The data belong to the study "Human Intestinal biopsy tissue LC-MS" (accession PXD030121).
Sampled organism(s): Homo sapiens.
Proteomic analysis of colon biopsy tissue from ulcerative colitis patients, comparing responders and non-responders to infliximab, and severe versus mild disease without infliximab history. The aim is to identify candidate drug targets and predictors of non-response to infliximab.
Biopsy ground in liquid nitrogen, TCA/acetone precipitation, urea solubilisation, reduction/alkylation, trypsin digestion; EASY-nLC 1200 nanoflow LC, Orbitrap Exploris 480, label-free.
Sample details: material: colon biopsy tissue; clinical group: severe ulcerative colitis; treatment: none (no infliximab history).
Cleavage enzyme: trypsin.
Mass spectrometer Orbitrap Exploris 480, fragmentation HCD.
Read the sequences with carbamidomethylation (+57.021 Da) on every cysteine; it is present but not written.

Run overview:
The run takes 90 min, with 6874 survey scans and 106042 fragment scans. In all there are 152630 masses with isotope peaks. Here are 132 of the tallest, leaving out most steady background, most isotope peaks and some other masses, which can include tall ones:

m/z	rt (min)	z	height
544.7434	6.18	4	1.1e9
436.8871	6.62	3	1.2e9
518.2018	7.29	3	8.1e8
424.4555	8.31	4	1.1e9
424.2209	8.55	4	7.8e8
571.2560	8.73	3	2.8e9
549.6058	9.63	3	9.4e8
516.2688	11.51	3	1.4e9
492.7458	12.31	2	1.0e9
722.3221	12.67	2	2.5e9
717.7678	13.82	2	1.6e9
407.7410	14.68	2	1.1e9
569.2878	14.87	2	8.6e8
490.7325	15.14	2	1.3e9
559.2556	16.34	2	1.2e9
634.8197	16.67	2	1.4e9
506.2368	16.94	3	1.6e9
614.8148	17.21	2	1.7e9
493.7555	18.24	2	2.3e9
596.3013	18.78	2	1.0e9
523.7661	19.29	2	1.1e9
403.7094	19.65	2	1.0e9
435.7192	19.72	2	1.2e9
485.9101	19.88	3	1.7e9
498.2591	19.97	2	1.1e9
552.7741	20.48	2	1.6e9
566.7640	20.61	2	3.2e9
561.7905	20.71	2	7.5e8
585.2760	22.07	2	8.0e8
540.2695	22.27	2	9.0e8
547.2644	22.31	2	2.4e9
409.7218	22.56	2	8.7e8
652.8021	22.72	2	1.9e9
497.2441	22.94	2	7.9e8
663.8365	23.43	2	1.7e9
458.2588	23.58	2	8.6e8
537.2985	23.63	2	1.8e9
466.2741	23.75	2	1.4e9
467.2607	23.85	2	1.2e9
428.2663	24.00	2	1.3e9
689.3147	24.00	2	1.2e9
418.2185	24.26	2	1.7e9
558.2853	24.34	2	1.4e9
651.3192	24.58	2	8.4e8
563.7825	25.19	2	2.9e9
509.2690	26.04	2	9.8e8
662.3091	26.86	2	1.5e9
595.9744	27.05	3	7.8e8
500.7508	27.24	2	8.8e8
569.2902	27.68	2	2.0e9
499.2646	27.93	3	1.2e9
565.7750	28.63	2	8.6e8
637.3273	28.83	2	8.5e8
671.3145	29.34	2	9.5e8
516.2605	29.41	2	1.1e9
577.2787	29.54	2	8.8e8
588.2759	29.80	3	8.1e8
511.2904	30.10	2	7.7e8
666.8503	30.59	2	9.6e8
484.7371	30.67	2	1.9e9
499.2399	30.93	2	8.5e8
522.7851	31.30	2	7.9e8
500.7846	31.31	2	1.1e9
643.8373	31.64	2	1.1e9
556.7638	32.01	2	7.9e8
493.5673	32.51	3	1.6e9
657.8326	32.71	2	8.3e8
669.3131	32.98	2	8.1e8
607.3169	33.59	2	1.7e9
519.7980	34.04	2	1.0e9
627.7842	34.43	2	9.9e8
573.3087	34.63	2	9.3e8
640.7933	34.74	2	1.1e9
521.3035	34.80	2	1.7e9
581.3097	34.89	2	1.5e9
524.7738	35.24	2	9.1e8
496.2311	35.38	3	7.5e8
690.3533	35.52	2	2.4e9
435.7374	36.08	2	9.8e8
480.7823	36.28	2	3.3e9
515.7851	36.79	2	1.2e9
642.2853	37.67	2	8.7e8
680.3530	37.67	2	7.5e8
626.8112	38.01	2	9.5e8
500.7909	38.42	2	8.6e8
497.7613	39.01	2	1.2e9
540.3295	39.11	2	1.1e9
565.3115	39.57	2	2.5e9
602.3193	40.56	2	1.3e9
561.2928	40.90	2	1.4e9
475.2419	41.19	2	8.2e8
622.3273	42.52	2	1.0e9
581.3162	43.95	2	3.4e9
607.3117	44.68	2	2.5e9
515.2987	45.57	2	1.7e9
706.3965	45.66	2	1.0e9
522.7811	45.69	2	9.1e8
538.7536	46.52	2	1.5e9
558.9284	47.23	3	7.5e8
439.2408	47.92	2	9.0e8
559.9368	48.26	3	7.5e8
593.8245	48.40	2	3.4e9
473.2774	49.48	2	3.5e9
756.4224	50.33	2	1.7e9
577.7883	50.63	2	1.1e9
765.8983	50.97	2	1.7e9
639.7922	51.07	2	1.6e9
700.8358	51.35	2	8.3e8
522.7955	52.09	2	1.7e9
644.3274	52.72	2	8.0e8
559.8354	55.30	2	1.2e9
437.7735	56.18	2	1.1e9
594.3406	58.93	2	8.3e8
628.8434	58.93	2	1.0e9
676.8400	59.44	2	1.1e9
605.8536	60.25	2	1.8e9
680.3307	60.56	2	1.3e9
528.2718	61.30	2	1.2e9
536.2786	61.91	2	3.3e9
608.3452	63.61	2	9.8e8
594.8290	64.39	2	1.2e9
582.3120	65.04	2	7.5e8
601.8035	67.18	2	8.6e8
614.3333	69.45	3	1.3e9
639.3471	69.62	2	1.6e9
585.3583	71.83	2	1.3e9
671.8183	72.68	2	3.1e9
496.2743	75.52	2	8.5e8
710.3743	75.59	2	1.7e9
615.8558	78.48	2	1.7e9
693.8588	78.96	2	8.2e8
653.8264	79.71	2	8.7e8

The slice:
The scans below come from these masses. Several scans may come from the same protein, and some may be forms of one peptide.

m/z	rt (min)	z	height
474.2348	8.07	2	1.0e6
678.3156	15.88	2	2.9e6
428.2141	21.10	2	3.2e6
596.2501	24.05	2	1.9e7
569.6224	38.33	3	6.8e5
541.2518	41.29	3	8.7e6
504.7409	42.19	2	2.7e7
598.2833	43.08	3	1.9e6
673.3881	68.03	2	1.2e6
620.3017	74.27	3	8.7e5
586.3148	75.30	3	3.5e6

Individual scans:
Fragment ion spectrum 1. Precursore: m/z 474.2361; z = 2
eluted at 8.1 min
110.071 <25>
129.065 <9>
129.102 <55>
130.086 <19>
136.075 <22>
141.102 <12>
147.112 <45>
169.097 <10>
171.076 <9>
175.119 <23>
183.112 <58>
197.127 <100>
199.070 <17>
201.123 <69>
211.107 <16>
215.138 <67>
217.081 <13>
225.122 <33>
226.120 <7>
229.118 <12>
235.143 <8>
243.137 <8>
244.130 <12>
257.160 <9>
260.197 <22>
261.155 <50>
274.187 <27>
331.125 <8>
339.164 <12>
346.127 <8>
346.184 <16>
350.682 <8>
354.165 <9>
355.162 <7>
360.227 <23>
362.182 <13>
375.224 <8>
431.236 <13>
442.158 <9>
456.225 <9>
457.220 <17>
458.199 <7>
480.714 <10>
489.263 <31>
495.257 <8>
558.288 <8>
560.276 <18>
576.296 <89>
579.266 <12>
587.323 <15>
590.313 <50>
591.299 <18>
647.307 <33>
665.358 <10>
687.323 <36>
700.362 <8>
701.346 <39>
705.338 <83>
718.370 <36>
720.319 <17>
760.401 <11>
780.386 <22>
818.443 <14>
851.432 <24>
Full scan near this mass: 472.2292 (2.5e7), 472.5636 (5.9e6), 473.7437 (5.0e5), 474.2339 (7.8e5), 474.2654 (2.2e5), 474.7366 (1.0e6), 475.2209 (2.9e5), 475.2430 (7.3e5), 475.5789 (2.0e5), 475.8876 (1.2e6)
Proposed sequence: ELESEVNK
Confidence in the match: very high
Other possibilities: none
Explained peaks: y1+ 147.112, y2+ 261.155, y3+ 360.227, y4+ 489.263, y5+ 576.296, y6+ 705.338, b2+ 243.137, b6+ 687.323, y1-H2O+ 129.102, y1-NH3+ 130.086, y2-NH3+ 244.130, y5-H2O+ 558.288, b2-H2O+ 225.122, b3-H2O+ 354.165, a2+ 215.138

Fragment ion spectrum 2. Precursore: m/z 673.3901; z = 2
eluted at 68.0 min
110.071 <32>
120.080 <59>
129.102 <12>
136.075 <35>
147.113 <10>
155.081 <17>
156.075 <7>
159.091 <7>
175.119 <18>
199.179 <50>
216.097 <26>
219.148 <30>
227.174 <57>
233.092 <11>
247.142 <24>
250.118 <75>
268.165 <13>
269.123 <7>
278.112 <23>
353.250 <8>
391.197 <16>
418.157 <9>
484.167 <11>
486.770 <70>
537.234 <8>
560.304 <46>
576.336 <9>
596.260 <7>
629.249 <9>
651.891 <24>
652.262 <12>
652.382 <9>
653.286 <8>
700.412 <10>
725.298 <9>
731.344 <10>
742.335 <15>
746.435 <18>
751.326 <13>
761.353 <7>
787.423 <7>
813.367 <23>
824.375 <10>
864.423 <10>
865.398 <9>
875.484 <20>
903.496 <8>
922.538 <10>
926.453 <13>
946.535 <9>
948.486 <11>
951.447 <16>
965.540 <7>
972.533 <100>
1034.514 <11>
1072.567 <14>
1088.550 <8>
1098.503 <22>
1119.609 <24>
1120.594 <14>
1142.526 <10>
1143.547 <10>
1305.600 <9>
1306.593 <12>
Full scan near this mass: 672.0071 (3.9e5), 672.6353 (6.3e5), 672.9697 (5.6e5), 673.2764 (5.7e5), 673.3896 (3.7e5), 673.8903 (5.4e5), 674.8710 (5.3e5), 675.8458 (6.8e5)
Proposed sequence: LIFPEGLTQTVK
Confidence in the match: high
Other possibilities: none
Explained peaks: y1+ 147.113, y5+ 576.336, y7+ 746.435, y8+ 875.484, y9+ 972.533, y9++ 486.770, y10+ 1119.609, y10++ 560.304, b2+ 227.174, y1-H2O+ 129.102, a2+ 199.179, immonium F 120.080

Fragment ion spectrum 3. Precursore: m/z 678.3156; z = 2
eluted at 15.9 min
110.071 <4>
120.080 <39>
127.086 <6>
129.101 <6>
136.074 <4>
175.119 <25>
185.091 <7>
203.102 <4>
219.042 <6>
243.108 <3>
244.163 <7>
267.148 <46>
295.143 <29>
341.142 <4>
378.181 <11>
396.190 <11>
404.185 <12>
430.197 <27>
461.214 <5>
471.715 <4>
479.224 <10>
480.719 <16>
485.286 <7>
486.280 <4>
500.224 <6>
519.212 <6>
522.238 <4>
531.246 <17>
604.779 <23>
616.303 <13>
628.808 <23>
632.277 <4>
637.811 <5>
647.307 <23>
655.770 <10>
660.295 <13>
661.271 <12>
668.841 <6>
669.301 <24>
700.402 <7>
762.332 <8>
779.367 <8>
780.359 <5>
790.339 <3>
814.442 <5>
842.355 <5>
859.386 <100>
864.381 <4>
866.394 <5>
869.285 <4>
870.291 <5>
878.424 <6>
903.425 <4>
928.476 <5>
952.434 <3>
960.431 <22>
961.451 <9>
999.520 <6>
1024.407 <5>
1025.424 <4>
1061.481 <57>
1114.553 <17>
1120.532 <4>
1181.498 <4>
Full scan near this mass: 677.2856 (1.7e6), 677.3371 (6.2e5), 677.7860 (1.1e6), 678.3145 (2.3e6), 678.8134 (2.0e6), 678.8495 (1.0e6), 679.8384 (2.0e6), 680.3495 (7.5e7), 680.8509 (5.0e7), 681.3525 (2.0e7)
Proposed sequence: FFTTPDKDNDR
Confidence in the match: very high
Other possibilities: none
Explained peaks: y1+ 175.119, y3+ 404.185, y4+ 519.212, y5+ 647.307, y6+ 762.332, y7+ 859.386, y7++ 430.197, y8+ 960.431, y8++ 480.719, y9+ 1061.481, y9++ 531.246, y10++ 604.779, b2+ 295.143, b3+ 396.190, b8+ 952.434, b10+ 1181.498, y7-NH3+ 842.355, y8-H2O++ 471.715, y9-H2O++ 522.238, b3-H2O+ 378.181, b4-H2O+ 479.224, a2+ 267.148, p-H2O++ 669.301, internal TT-H2O 185.091, internal TT 203.102, immonium F 120.080

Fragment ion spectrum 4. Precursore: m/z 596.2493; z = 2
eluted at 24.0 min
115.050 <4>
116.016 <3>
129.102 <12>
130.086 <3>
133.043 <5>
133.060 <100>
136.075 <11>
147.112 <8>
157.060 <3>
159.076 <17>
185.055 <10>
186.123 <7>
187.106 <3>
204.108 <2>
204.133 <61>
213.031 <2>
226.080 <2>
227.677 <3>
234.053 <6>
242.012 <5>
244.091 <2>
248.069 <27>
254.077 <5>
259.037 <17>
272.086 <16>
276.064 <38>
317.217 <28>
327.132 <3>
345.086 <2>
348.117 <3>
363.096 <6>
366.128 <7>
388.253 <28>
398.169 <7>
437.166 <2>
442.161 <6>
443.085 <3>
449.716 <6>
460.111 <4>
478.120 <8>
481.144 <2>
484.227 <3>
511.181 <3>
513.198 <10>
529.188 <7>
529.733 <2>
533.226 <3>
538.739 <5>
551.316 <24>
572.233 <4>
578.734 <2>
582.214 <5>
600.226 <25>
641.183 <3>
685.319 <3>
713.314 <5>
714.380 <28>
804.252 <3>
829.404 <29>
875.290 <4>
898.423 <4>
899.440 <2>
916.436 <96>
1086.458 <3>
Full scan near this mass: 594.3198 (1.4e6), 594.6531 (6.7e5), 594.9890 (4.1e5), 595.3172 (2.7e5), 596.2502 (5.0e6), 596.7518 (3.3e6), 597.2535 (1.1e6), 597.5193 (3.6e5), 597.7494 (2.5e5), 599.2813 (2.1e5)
Proposed sequence: DCSDYYAIGK
Confidence in the match: very high
Other possibilities: none
Explained peaks: y1+ 147.112, y2+ 204.133, y3+ 317.217, y4+ 388.253, y5+ 551.316, y6+ 714.380, y7+ 829.404, y8+ 916.436, y9++ 538.739, b2+ 276.064, b3+ 363.096, b4+ 478.120, b5+ 641.183, b6+ 804.252, b7+ 875.290, y1-H2O+ 129.102, y1-NH3+ 130.086, y2-H2O+ 186.123, y2-NH3+ 187.106, y8-H2O+ 898.423, y8-H2O++ 449.716, y9-H2O++ 529.733, b3-H2O+ 345.086, b4-H2O+ 460.111, a2+ 248.069, internal YY 327.132, internal SDY-H2O 348.117, internal SDY 366.128, internal YYA 398.169, internal DYY 442.161, internal DYYA 513.198, internal SDYY 529.188, immonium C(cam) 133.043, immonium Y 136.075

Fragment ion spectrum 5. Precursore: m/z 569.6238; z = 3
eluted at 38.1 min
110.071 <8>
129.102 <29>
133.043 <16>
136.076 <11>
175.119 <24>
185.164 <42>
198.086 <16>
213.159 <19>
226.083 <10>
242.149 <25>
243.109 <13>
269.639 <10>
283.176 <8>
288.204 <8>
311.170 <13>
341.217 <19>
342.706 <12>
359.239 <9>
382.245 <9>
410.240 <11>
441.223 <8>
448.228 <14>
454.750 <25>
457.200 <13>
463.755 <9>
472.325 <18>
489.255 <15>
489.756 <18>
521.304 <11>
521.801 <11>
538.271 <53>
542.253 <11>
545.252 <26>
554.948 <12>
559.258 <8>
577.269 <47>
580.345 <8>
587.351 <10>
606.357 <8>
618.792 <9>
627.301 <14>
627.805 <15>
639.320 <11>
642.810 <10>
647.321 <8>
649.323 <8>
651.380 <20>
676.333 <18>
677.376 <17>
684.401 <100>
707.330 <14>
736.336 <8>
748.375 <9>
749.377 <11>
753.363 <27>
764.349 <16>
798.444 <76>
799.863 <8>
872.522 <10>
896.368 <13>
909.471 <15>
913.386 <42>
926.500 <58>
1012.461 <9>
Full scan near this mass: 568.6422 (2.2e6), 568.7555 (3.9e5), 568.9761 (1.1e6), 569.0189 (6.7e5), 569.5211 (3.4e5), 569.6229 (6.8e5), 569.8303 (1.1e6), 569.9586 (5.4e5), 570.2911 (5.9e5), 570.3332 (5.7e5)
Proposed sequence: T[Dehydrated]TGLVGLAVCNTPHER
Confidence in the match: low
Other possibilities: TT[Dehydrated]GLVGLAVCNTPHER (low)
These differ only in where the modification sits.
Explained peaks (best match): y1+ 175.119, y3+ 441.223, y4+ 538.271, y4++ 269.639, y5+ 639.320, y6+ 753.363, y7+ 913.386, y7++ 457.200, y8+ 1012.461, y9++ 542.253, y11++ 627.301, y13+++ 489.255, y6-NH3+ 736.336, y7-NH3+ 896.368, y11-NH3++ 618.792, b7-H2O+ 606.357, internal GLA 242.149, internal VGLA 341.217, immonium H 110.071, immonium C(cam) 133.043, y11++ M+1 627.805

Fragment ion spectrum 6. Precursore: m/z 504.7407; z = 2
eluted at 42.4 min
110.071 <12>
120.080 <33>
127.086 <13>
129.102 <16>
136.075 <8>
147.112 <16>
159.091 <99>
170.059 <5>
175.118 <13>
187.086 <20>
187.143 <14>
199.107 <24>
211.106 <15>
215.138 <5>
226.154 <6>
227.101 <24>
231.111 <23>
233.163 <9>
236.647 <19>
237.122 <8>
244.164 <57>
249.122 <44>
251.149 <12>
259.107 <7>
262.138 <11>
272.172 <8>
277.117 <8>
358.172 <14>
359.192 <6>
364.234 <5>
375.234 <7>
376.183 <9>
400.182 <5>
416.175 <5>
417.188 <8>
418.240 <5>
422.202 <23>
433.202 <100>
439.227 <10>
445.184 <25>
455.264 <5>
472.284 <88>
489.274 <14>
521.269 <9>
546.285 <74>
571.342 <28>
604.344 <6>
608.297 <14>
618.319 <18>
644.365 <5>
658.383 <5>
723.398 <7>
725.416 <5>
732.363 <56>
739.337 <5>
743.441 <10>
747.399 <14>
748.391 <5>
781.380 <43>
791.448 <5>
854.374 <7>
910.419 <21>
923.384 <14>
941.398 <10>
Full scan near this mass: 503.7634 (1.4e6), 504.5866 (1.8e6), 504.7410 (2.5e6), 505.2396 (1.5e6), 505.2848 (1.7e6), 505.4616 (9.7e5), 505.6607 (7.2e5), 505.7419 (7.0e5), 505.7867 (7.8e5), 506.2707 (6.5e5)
Proposed sequence: EFWLGNDK
Confidence in the match: very high
Other possibilities: none
Explained peaks: y1+ 147.112, y2+ 262.138, y3+ 376.183, y4+ 433.202, y5+ 546.285, y6+ 732.363, b2+ 277.117, y1-H2O+ 129.102, y3-H2O+ 358.172, y4-NH3+ 416.175, b2-H2O+ 259.107, b3-H2O+ 445.184, a2+ 249.122, internal LGND 400.182, immonium F 120.080, immonium W 159.091

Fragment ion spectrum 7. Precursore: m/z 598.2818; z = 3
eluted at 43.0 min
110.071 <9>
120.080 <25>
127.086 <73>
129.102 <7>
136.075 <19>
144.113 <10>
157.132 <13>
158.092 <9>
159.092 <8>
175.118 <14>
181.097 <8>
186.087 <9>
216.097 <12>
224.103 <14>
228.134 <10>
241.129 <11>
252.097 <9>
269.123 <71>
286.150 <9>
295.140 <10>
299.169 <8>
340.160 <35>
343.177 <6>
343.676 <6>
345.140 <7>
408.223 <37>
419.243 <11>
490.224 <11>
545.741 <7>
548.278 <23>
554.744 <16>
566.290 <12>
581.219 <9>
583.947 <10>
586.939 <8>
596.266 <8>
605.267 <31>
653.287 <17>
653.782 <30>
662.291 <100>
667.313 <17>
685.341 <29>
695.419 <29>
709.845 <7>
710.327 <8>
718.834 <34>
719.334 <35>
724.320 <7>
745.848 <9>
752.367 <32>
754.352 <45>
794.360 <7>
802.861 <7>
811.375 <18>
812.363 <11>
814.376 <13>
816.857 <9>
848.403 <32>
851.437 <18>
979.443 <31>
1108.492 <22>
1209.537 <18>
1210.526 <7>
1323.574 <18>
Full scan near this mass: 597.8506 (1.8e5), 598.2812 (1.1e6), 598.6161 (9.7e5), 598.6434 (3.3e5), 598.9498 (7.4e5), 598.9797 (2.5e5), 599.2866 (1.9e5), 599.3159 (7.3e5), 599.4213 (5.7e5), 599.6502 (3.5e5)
Proposed sequence: K[Carbamyl]NAINTEMYHEIMR
Confidence in the match: high
Other possibilities: none
Explained peaks: y1+ 175.118, y3+ 419.243, y4+ 548.278, y5+ 685.341, y5++ 343.177, y6+ 848.403, y7+ 979.443, y7++ 490.224, y8++ 554.744, y9+ 1209.537, y9++ 605.267, y10+ 1323.574, y10++ 662.291, y11++ 718.834, y12++ 754.352, y13++ 811.375, b2+ 286.150, b9+ 1108.492, y1-NH3+ 158.092, y8-H2O++ 545.741, y9-H2O++ 596.266, y10-H2O++ 653.287, y10-NH3++ 653.782, y11-NH3++ 710.327, y12-NH3++ 745.848, y13-NH3++ 802.861, b2-NH3+ 269.123, b3-NH3+ 340.160, a1+ 144.113, internal NA 186.087, internal NT 216.097, internal IN 228.134, internal NAI 299.169, internal NTE 345.140, immonium H 110.071, immonium Y 136.075, y11++ M+1 719.334

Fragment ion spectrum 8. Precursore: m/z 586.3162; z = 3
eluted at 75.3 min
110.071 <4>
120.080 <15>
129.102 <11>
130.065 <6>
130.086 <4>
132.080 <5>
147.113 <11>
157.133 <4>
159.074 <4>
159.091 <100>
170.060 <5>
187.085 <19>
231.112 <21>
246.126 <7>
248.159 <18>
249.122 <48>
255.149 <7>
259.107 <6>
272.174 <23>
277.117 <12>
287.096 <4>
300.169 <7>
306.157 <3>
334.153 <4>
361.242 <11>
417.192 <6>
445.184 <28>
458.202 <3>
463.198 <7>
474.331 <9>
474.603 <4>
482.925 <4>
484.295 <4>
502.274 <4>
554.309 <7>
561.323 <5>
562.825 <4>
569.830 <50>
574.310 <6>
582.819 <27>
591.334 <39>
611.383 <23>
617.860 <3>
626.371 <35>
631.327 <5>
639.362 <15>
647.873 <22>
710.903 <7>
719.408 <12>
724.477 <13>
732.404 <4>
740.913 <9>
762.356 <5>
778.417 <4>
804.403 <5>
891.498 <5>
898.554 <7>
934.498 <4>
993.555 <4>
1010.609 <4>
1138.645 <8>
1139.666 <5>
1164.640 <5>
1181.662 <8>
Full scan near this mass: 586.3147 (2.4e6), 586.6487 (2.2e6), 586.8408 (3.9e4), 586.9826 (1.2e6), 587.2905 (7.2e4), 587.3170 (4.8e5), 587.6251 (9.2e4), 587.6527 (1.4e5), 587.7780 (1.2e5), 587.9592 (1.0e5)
Against scan 6, the neutral mass is about 748.46 Da heavier. The peaks in common include that scan's b2+ and y1+. Moved by the same mass: scan 6's y2+ to 1010.609 (y8+ here), y4+ to 1181.662 (y10+ here).
Proposed sequence: EFWLGNDK[Carbamyl]IHLLTK
Confidence in the match: high
Other possibilities: none
Explained peaks: y1+ 147.113, y2+ 248.159, y3+ 361.242, y4+ 474.331, y5+ 611.383, y6+ 724.477, y8+ 1010.609, y9++ 562.825, y10+ 1181.662, y10++ 591.334, y11++ 647.873, y12++ 740.913, b2+ 277.117, b3+ 463.198, y1-H2O+ 129.102, y1-NH3+ 130.086, y8-NH3+ 993.555, y9-NH3++ 554.309, y10-NH3+ 1164.640, y10-NH3++ 582.819, y11-NH3++ 639.362, y12-NH3++ 732.404, b2-H2O+ 259.107, b3-H2O+ 445.184, a2+ 249.122, internal WL-CO 272.174, internal GND 287.096, internal WL 300.169, internal FW-CO 306.157, internal FW 334.153, immonium H 110.071, immonium F 120.080, immonium W 159.091

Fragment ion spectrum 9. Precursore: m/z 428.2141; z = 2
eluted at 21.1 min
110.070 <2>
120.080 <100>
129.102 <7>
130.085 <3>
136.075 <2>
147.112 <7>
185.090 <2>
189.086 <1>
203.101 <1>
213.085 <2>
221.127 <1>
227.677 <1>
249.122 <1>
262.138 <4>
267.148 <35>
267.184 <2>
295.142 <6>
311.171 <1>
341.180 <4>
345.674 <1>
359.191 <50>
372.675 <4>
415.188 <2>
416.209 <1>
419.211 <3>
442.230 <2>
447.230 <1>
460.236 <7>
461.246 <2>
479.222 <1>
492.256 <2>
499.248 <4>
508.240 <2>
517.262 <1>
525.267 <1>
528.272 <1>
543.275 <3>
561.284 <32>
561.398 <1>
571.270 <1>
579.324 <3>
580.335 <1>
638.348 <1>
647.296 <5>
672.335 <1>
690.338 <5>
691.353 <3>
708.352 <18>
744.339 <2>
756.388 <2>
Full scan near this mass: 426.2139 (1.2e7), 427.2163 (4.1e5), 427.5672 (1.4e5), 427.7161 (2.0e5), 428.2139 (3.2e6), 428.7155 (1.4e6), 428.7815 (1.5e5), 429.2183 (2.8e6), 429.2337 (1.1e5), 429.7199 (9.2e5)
Compared with scan 3, the neutral mass is about 500.20 Da lighter. The peaks in common include that scan's b2+. Moved by the same mass: that scan's y7+ to 359.191 (y3+ here), y8+ to 460.236 (y4+ here), y9+ to 561.284 (y5+ here).
Proposed sequence: FFTTPDK
Confidence in the match: very high
Other possibilities: none
Explained peaks: y1+ 147.112, y2+ 262.138, y3+ 359.191, y4+ 460.236, y5+ 561.284, y6+ 708.352, b2+ 295.142, y1-H2O+ 129.102, y1-NH3+ 130.085, y3-H2O+ 341.180, y4-H2O+ 442.230, y5-H2O+ 543.275, y6-H2O+ 690.338, y6-H2O++ 345.674, b4-H2O+ 479.222, a2+ 267.148, p-H2O++ 419.211, internal PD-CO 185.090, internal TT 203.101, internal PD 213.085, internal FT-CO 221.127, internal FT 249.122, immonium F 120.080

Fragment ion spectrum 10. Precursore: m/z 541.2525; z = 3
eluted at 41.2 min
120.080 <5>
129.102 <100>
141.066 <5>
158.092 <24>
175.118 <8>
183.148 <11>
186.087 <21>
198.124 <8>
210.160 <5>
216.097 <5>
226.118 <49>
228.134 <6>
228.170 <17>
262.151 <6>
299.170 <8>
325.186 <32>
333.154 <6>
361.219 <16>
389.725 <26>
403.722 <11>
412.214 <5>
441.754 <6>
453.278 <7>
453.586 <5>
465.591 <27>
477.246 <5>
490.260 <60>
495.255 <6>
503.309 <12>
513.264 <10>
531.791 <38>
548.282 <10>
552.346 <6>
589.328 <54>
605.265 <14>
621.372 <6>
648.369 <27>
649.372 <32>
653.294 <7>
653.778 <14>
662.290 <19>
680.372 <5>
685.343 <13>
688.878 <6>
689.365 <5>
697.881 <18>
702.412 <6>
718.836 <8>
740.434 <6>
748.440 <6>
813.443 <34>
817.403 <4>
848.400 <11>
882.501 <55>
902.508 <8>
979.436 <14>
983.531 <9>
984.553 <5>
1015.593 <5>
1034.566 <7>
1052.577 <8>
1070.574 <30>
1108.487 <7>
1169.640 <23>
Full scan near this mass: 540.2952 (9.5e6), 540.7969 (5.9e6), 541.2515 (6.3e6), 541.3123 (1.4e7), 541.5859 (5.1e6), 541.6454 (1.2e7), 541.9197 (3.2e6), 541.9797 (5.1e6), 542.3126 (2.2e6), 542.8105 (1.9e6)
Compared with scan 7, the neutral mass is about 171.09 Da lighter. Recurring here: that scan's y1+, y4+, y5+, y6+, y7+, y9++, y10++ and y11++.
Proposed sequence: NAINTEMYHEIMR
Confidence in the match: very high
Other possibilities: none
Explained peaks: y1+ 175.118, y4+ 548.282, y5+ 685.343, y6+ 848.400, y7+ 979.436, y8+ 1108.487, y9++ 605.265, y10++ 662.290, y11++ 718.836, b2+ 186.087, b3+ 299.170, y10-H2O++ 653.294, y10-NH3++ 653.778, a2+ 158.092

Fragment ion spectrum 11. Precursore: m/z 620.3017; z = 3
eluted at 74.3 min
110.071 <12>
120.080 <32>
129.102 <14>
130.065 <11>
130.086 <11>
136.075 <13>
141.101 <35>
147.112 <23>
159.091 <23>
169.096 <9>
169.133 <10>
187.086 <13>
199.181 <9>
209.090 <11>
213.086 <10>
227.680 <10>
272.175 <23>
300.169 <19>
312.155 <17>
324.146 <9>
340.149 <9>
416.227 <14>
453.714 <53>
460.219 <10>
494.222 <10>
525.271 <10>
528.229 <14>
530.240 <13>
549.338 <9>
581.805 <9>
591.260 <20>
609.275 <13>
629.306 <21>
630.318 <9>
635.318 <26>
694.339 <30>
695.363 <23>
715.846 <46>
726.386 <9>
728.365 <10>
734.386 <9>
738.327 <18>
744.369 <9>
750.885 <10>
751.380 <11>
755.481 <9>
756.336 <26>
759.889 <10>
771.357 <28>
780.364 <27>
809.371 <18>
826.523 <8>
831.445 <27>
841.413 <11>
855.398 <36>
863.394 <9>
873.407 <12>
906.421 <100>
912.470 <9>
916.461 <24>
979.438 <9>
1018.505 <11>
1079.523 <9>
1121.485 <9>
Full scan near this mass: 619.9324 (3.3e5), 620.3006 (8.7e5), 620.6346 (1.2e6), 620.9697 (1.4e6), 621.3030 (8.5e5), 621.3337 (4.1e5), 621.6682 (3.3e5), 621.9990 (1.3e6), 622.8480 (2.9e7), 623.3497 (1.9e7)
Proposed sequence: LWEPLVEEPPADQWK + a sodium ion in place of a proton (+21.982 Da) (site open)
Confidence in the match: high
Other possibilities: none
Explained peaks: y1+ 147.112, y6+ 744.369, y7+ 841.413, y9+ 1121.485, y12++ 715.846, y13++ 780.364, y14++ 873.407, b2+ 300.169, y1-H2O+ 129.102, y1-NH3+ 130.086, y5-H2O+ 629.306, y13-H2O++ 771.357, a2+ 272.175, immonium W 159.091

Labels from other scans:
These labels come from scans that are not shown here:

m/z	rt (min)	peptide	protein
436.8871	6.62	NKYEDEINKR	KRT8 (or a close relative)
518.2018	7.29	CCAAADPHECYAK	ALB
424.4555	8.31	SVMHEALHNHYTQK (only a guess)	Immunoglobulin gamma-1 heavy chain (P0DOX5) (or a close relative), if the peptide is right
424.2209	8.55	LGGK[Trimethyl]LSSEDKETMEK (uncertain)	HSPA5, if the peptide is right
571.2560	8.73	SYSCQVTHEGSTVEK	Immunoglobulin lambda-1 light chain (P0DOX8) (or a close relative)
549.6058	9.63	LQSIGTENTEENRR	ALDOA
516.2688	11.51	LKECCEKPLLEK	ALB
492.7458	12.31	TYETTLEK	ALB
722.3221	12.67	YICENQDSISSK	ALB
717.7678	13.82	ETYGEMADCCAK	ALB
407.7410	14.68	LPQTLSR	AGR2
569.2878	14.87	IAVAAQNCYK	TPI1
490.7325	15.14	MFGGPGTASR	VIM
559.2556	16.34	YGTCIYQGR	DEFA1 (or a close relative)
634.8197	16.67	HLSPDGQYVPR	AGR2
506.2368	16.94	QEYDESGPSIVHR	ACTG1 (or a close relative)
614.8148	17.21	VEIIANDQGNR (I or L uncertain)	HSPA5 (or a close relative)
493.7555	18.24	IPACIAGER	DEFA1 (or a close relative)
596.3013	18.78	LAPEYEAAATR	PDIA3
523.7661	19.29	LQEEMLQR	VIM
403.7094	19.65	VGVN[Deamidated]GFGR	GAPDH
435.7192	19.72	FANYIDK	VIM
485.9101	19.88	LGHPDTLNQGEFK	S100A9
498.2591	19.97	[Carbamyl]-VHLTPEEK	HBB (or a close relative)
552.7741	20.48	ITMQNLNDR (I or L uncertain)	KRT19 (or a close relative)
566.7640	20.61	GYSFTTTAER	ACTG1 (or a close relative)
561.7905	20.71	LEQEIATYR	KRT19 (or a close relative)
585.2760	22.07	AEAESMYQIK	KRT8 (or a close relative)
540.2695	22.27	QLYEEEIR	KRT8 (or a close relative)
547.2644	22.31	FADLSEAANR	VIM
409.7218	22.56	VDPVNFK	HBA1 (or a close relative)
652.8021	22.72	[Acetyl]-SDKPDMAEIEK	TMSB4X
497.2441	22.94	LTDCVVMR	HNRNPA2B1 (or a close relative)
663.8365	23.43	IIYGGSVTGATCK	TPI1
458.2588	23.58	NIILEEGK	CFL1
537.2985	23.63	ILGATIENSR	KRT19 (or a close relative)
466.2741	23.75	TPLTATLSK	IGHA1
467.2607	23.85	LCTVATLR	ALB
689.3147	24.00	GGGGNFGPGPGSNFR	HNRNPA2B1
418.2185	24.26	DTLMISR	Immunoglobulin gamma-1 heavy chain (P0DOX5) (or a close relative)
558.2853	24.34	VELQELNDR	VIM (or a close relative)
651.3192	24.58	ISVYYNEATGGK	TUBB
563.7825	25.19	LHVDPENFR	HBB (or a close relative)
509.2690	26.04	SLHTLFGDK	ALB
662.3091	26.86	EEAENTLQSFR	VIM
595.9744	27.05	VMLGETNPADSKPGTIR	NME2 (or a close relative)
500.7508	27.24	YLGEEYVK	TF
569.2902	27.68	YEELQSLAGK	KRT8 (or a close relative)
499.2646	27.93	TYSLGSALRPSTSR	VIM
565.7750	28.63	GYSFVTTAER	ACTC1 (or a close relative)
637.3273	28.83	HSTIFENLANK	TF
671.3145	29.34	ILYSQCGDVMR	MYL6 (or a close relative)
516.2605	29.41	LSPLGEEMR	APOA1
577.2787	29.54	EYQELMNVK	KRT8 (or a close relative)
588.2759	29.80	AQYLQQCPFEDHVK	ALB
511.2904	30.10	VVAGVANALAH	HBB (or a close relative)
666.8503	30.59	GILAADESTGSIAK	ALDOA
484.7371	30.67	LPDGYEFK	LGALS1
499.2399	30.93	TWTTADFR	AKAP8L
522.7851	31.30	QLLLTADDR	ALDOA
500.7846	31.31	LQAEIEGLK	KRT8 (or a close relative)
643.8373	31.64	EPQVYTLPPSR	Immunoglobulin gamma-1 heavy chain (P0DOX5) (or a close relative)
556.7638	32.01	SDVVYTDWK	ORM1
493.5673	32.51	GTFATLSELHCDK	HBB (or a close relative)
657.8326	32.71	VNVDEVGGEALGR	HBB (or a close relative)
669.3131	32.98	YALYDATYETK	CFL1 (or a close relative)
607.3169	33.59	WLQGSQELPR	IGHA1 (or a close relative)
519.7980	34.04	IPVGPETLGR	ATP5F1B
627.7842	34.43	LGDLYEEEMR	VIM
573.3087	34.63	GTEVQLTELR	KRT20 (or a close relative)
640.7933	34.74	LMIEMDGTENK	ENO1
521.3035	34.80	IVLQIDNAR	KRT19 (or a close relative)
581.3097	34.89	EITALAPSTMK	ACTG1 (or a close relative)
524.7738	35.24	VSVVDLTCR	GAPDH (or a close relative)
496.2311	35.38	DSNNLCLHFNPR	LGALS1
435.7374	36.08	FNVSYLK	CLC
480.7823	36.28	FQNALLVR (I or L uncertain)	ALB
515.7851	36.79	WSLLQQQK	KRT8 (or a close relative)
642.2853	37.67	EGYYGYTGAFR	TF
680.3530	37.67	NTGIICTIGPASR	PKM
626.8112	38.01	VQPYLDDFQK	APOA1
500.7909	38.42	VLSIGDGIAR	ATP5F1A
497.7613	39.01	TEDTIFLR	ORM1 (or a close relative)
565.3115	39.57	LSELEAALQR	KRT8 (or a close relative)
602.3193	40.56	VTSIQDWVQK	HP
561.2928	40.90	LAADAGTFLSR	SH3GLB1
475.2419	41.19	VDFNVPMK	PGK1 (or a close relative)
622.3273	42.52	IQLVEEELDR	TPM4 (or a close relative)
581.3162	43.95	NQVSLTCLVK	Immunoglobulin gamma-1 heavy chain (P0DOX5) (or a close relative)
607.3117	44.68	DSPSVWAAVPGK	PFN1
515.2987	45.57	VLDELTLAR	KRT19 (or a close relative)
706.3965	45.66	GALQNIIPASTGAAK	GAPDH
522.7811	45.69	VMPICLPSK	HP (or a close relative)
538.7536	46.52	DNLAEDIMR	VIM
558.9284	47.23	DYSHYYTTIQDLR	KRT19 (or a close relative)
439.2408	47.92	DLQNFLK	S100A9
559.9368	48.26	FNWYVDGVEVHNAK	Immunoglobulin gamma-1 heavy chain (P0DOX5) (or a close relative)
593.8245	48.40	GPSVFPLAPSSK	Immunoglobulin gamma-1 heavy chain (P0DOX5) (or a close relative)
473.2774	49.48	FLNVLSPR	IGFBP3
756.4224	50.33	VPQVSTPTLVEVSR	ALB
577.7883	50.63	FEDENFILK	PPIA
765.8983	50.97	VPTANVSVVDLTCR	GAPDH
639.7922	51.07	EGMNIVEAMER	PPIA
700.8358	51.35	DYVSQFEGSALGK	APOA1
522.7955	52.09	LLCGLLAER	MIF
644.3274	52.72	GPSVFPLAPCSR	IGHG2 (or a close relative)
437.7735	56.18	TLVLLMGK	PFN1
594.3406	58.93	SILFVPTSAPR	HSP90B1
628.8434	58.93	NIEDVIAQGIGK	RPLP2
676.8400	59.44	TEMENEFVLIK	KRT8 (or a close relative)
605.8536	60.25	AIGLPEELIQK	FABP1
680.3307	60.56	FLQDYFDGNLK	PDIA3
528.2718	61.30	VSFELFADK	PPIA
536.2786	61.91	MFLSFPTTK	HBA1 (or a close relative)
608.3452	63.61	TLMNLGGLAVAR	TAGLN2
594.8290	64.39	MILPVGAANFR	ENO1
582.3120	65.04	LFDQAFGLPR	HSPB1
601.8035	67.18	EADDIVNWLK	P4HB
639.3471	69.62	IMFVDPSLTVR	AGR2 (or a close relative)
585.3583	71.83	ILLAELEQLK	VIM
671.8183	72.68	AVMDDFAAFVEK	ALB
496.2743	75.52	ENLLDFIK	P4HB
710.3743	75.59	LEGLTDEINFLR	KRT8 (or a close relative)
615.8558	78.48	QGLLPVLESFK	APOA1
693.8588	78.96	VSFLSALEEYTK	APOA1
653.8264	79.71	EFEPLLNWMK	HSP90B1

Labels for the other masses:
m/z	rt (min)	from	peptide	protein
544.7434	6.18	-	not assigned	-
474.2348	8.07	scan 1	ELESEVNK	FGL2
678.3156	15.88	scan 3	FFTTPDKDNDR	FGL2
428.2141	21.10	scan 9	FFTTPDK	FGL2
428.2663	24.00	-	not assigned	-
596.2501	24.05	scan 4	DCSDYYAIGK	FGL2
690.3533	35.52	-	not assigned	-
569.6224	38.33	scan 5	T[Dehydrated]TGLVGLAVCNTPHER (site uncertain)	NDUFA5
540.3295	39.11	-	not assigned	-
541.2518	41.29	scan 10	NAINTEMYHEIMR	ECI2
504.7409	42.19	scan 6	EFWLGNDK	FGL2
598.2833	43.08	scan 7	K[Carbamyl]NAINTEMYHEIMR	ECI2
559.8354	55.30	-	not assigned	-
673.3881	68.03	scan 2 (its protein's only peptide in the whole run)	LIFPEGLTQTVK	CCR10 (rests on one peptide)
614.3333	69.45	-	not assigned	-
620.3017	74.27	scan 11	LWEPLVEEPPADQWK with a sodium ion in place of a proton (+21.982 Da) (unlocalised)	NDUFA5
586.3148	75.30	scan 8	EFWLGNDK[Carbamyl]IHLLTK	FGL2

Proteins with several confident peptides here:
- Scans 1, 3, 4, 6, 8 and 9: 6 peptides of Fibroleukin (FGL2, Q14314). These scans cover residues 132-139, 212-221, 281-294 and 355-365 of its 439 residues.
- Scans 5 and 11: 2 peptides of NADH dehydrogenase [ubiquinone] 1 alpha subcomplex subunit 5 (NDUFA5, Q16718). These scans cover residues 8-23 and 99-113 of its 116 residues.
- Scans 7 and 10: 2 peptides of Enoyl-CoA delta isomerase 2 (ECI2, O75521). These scans cover residues 161-174 of its 394 residues.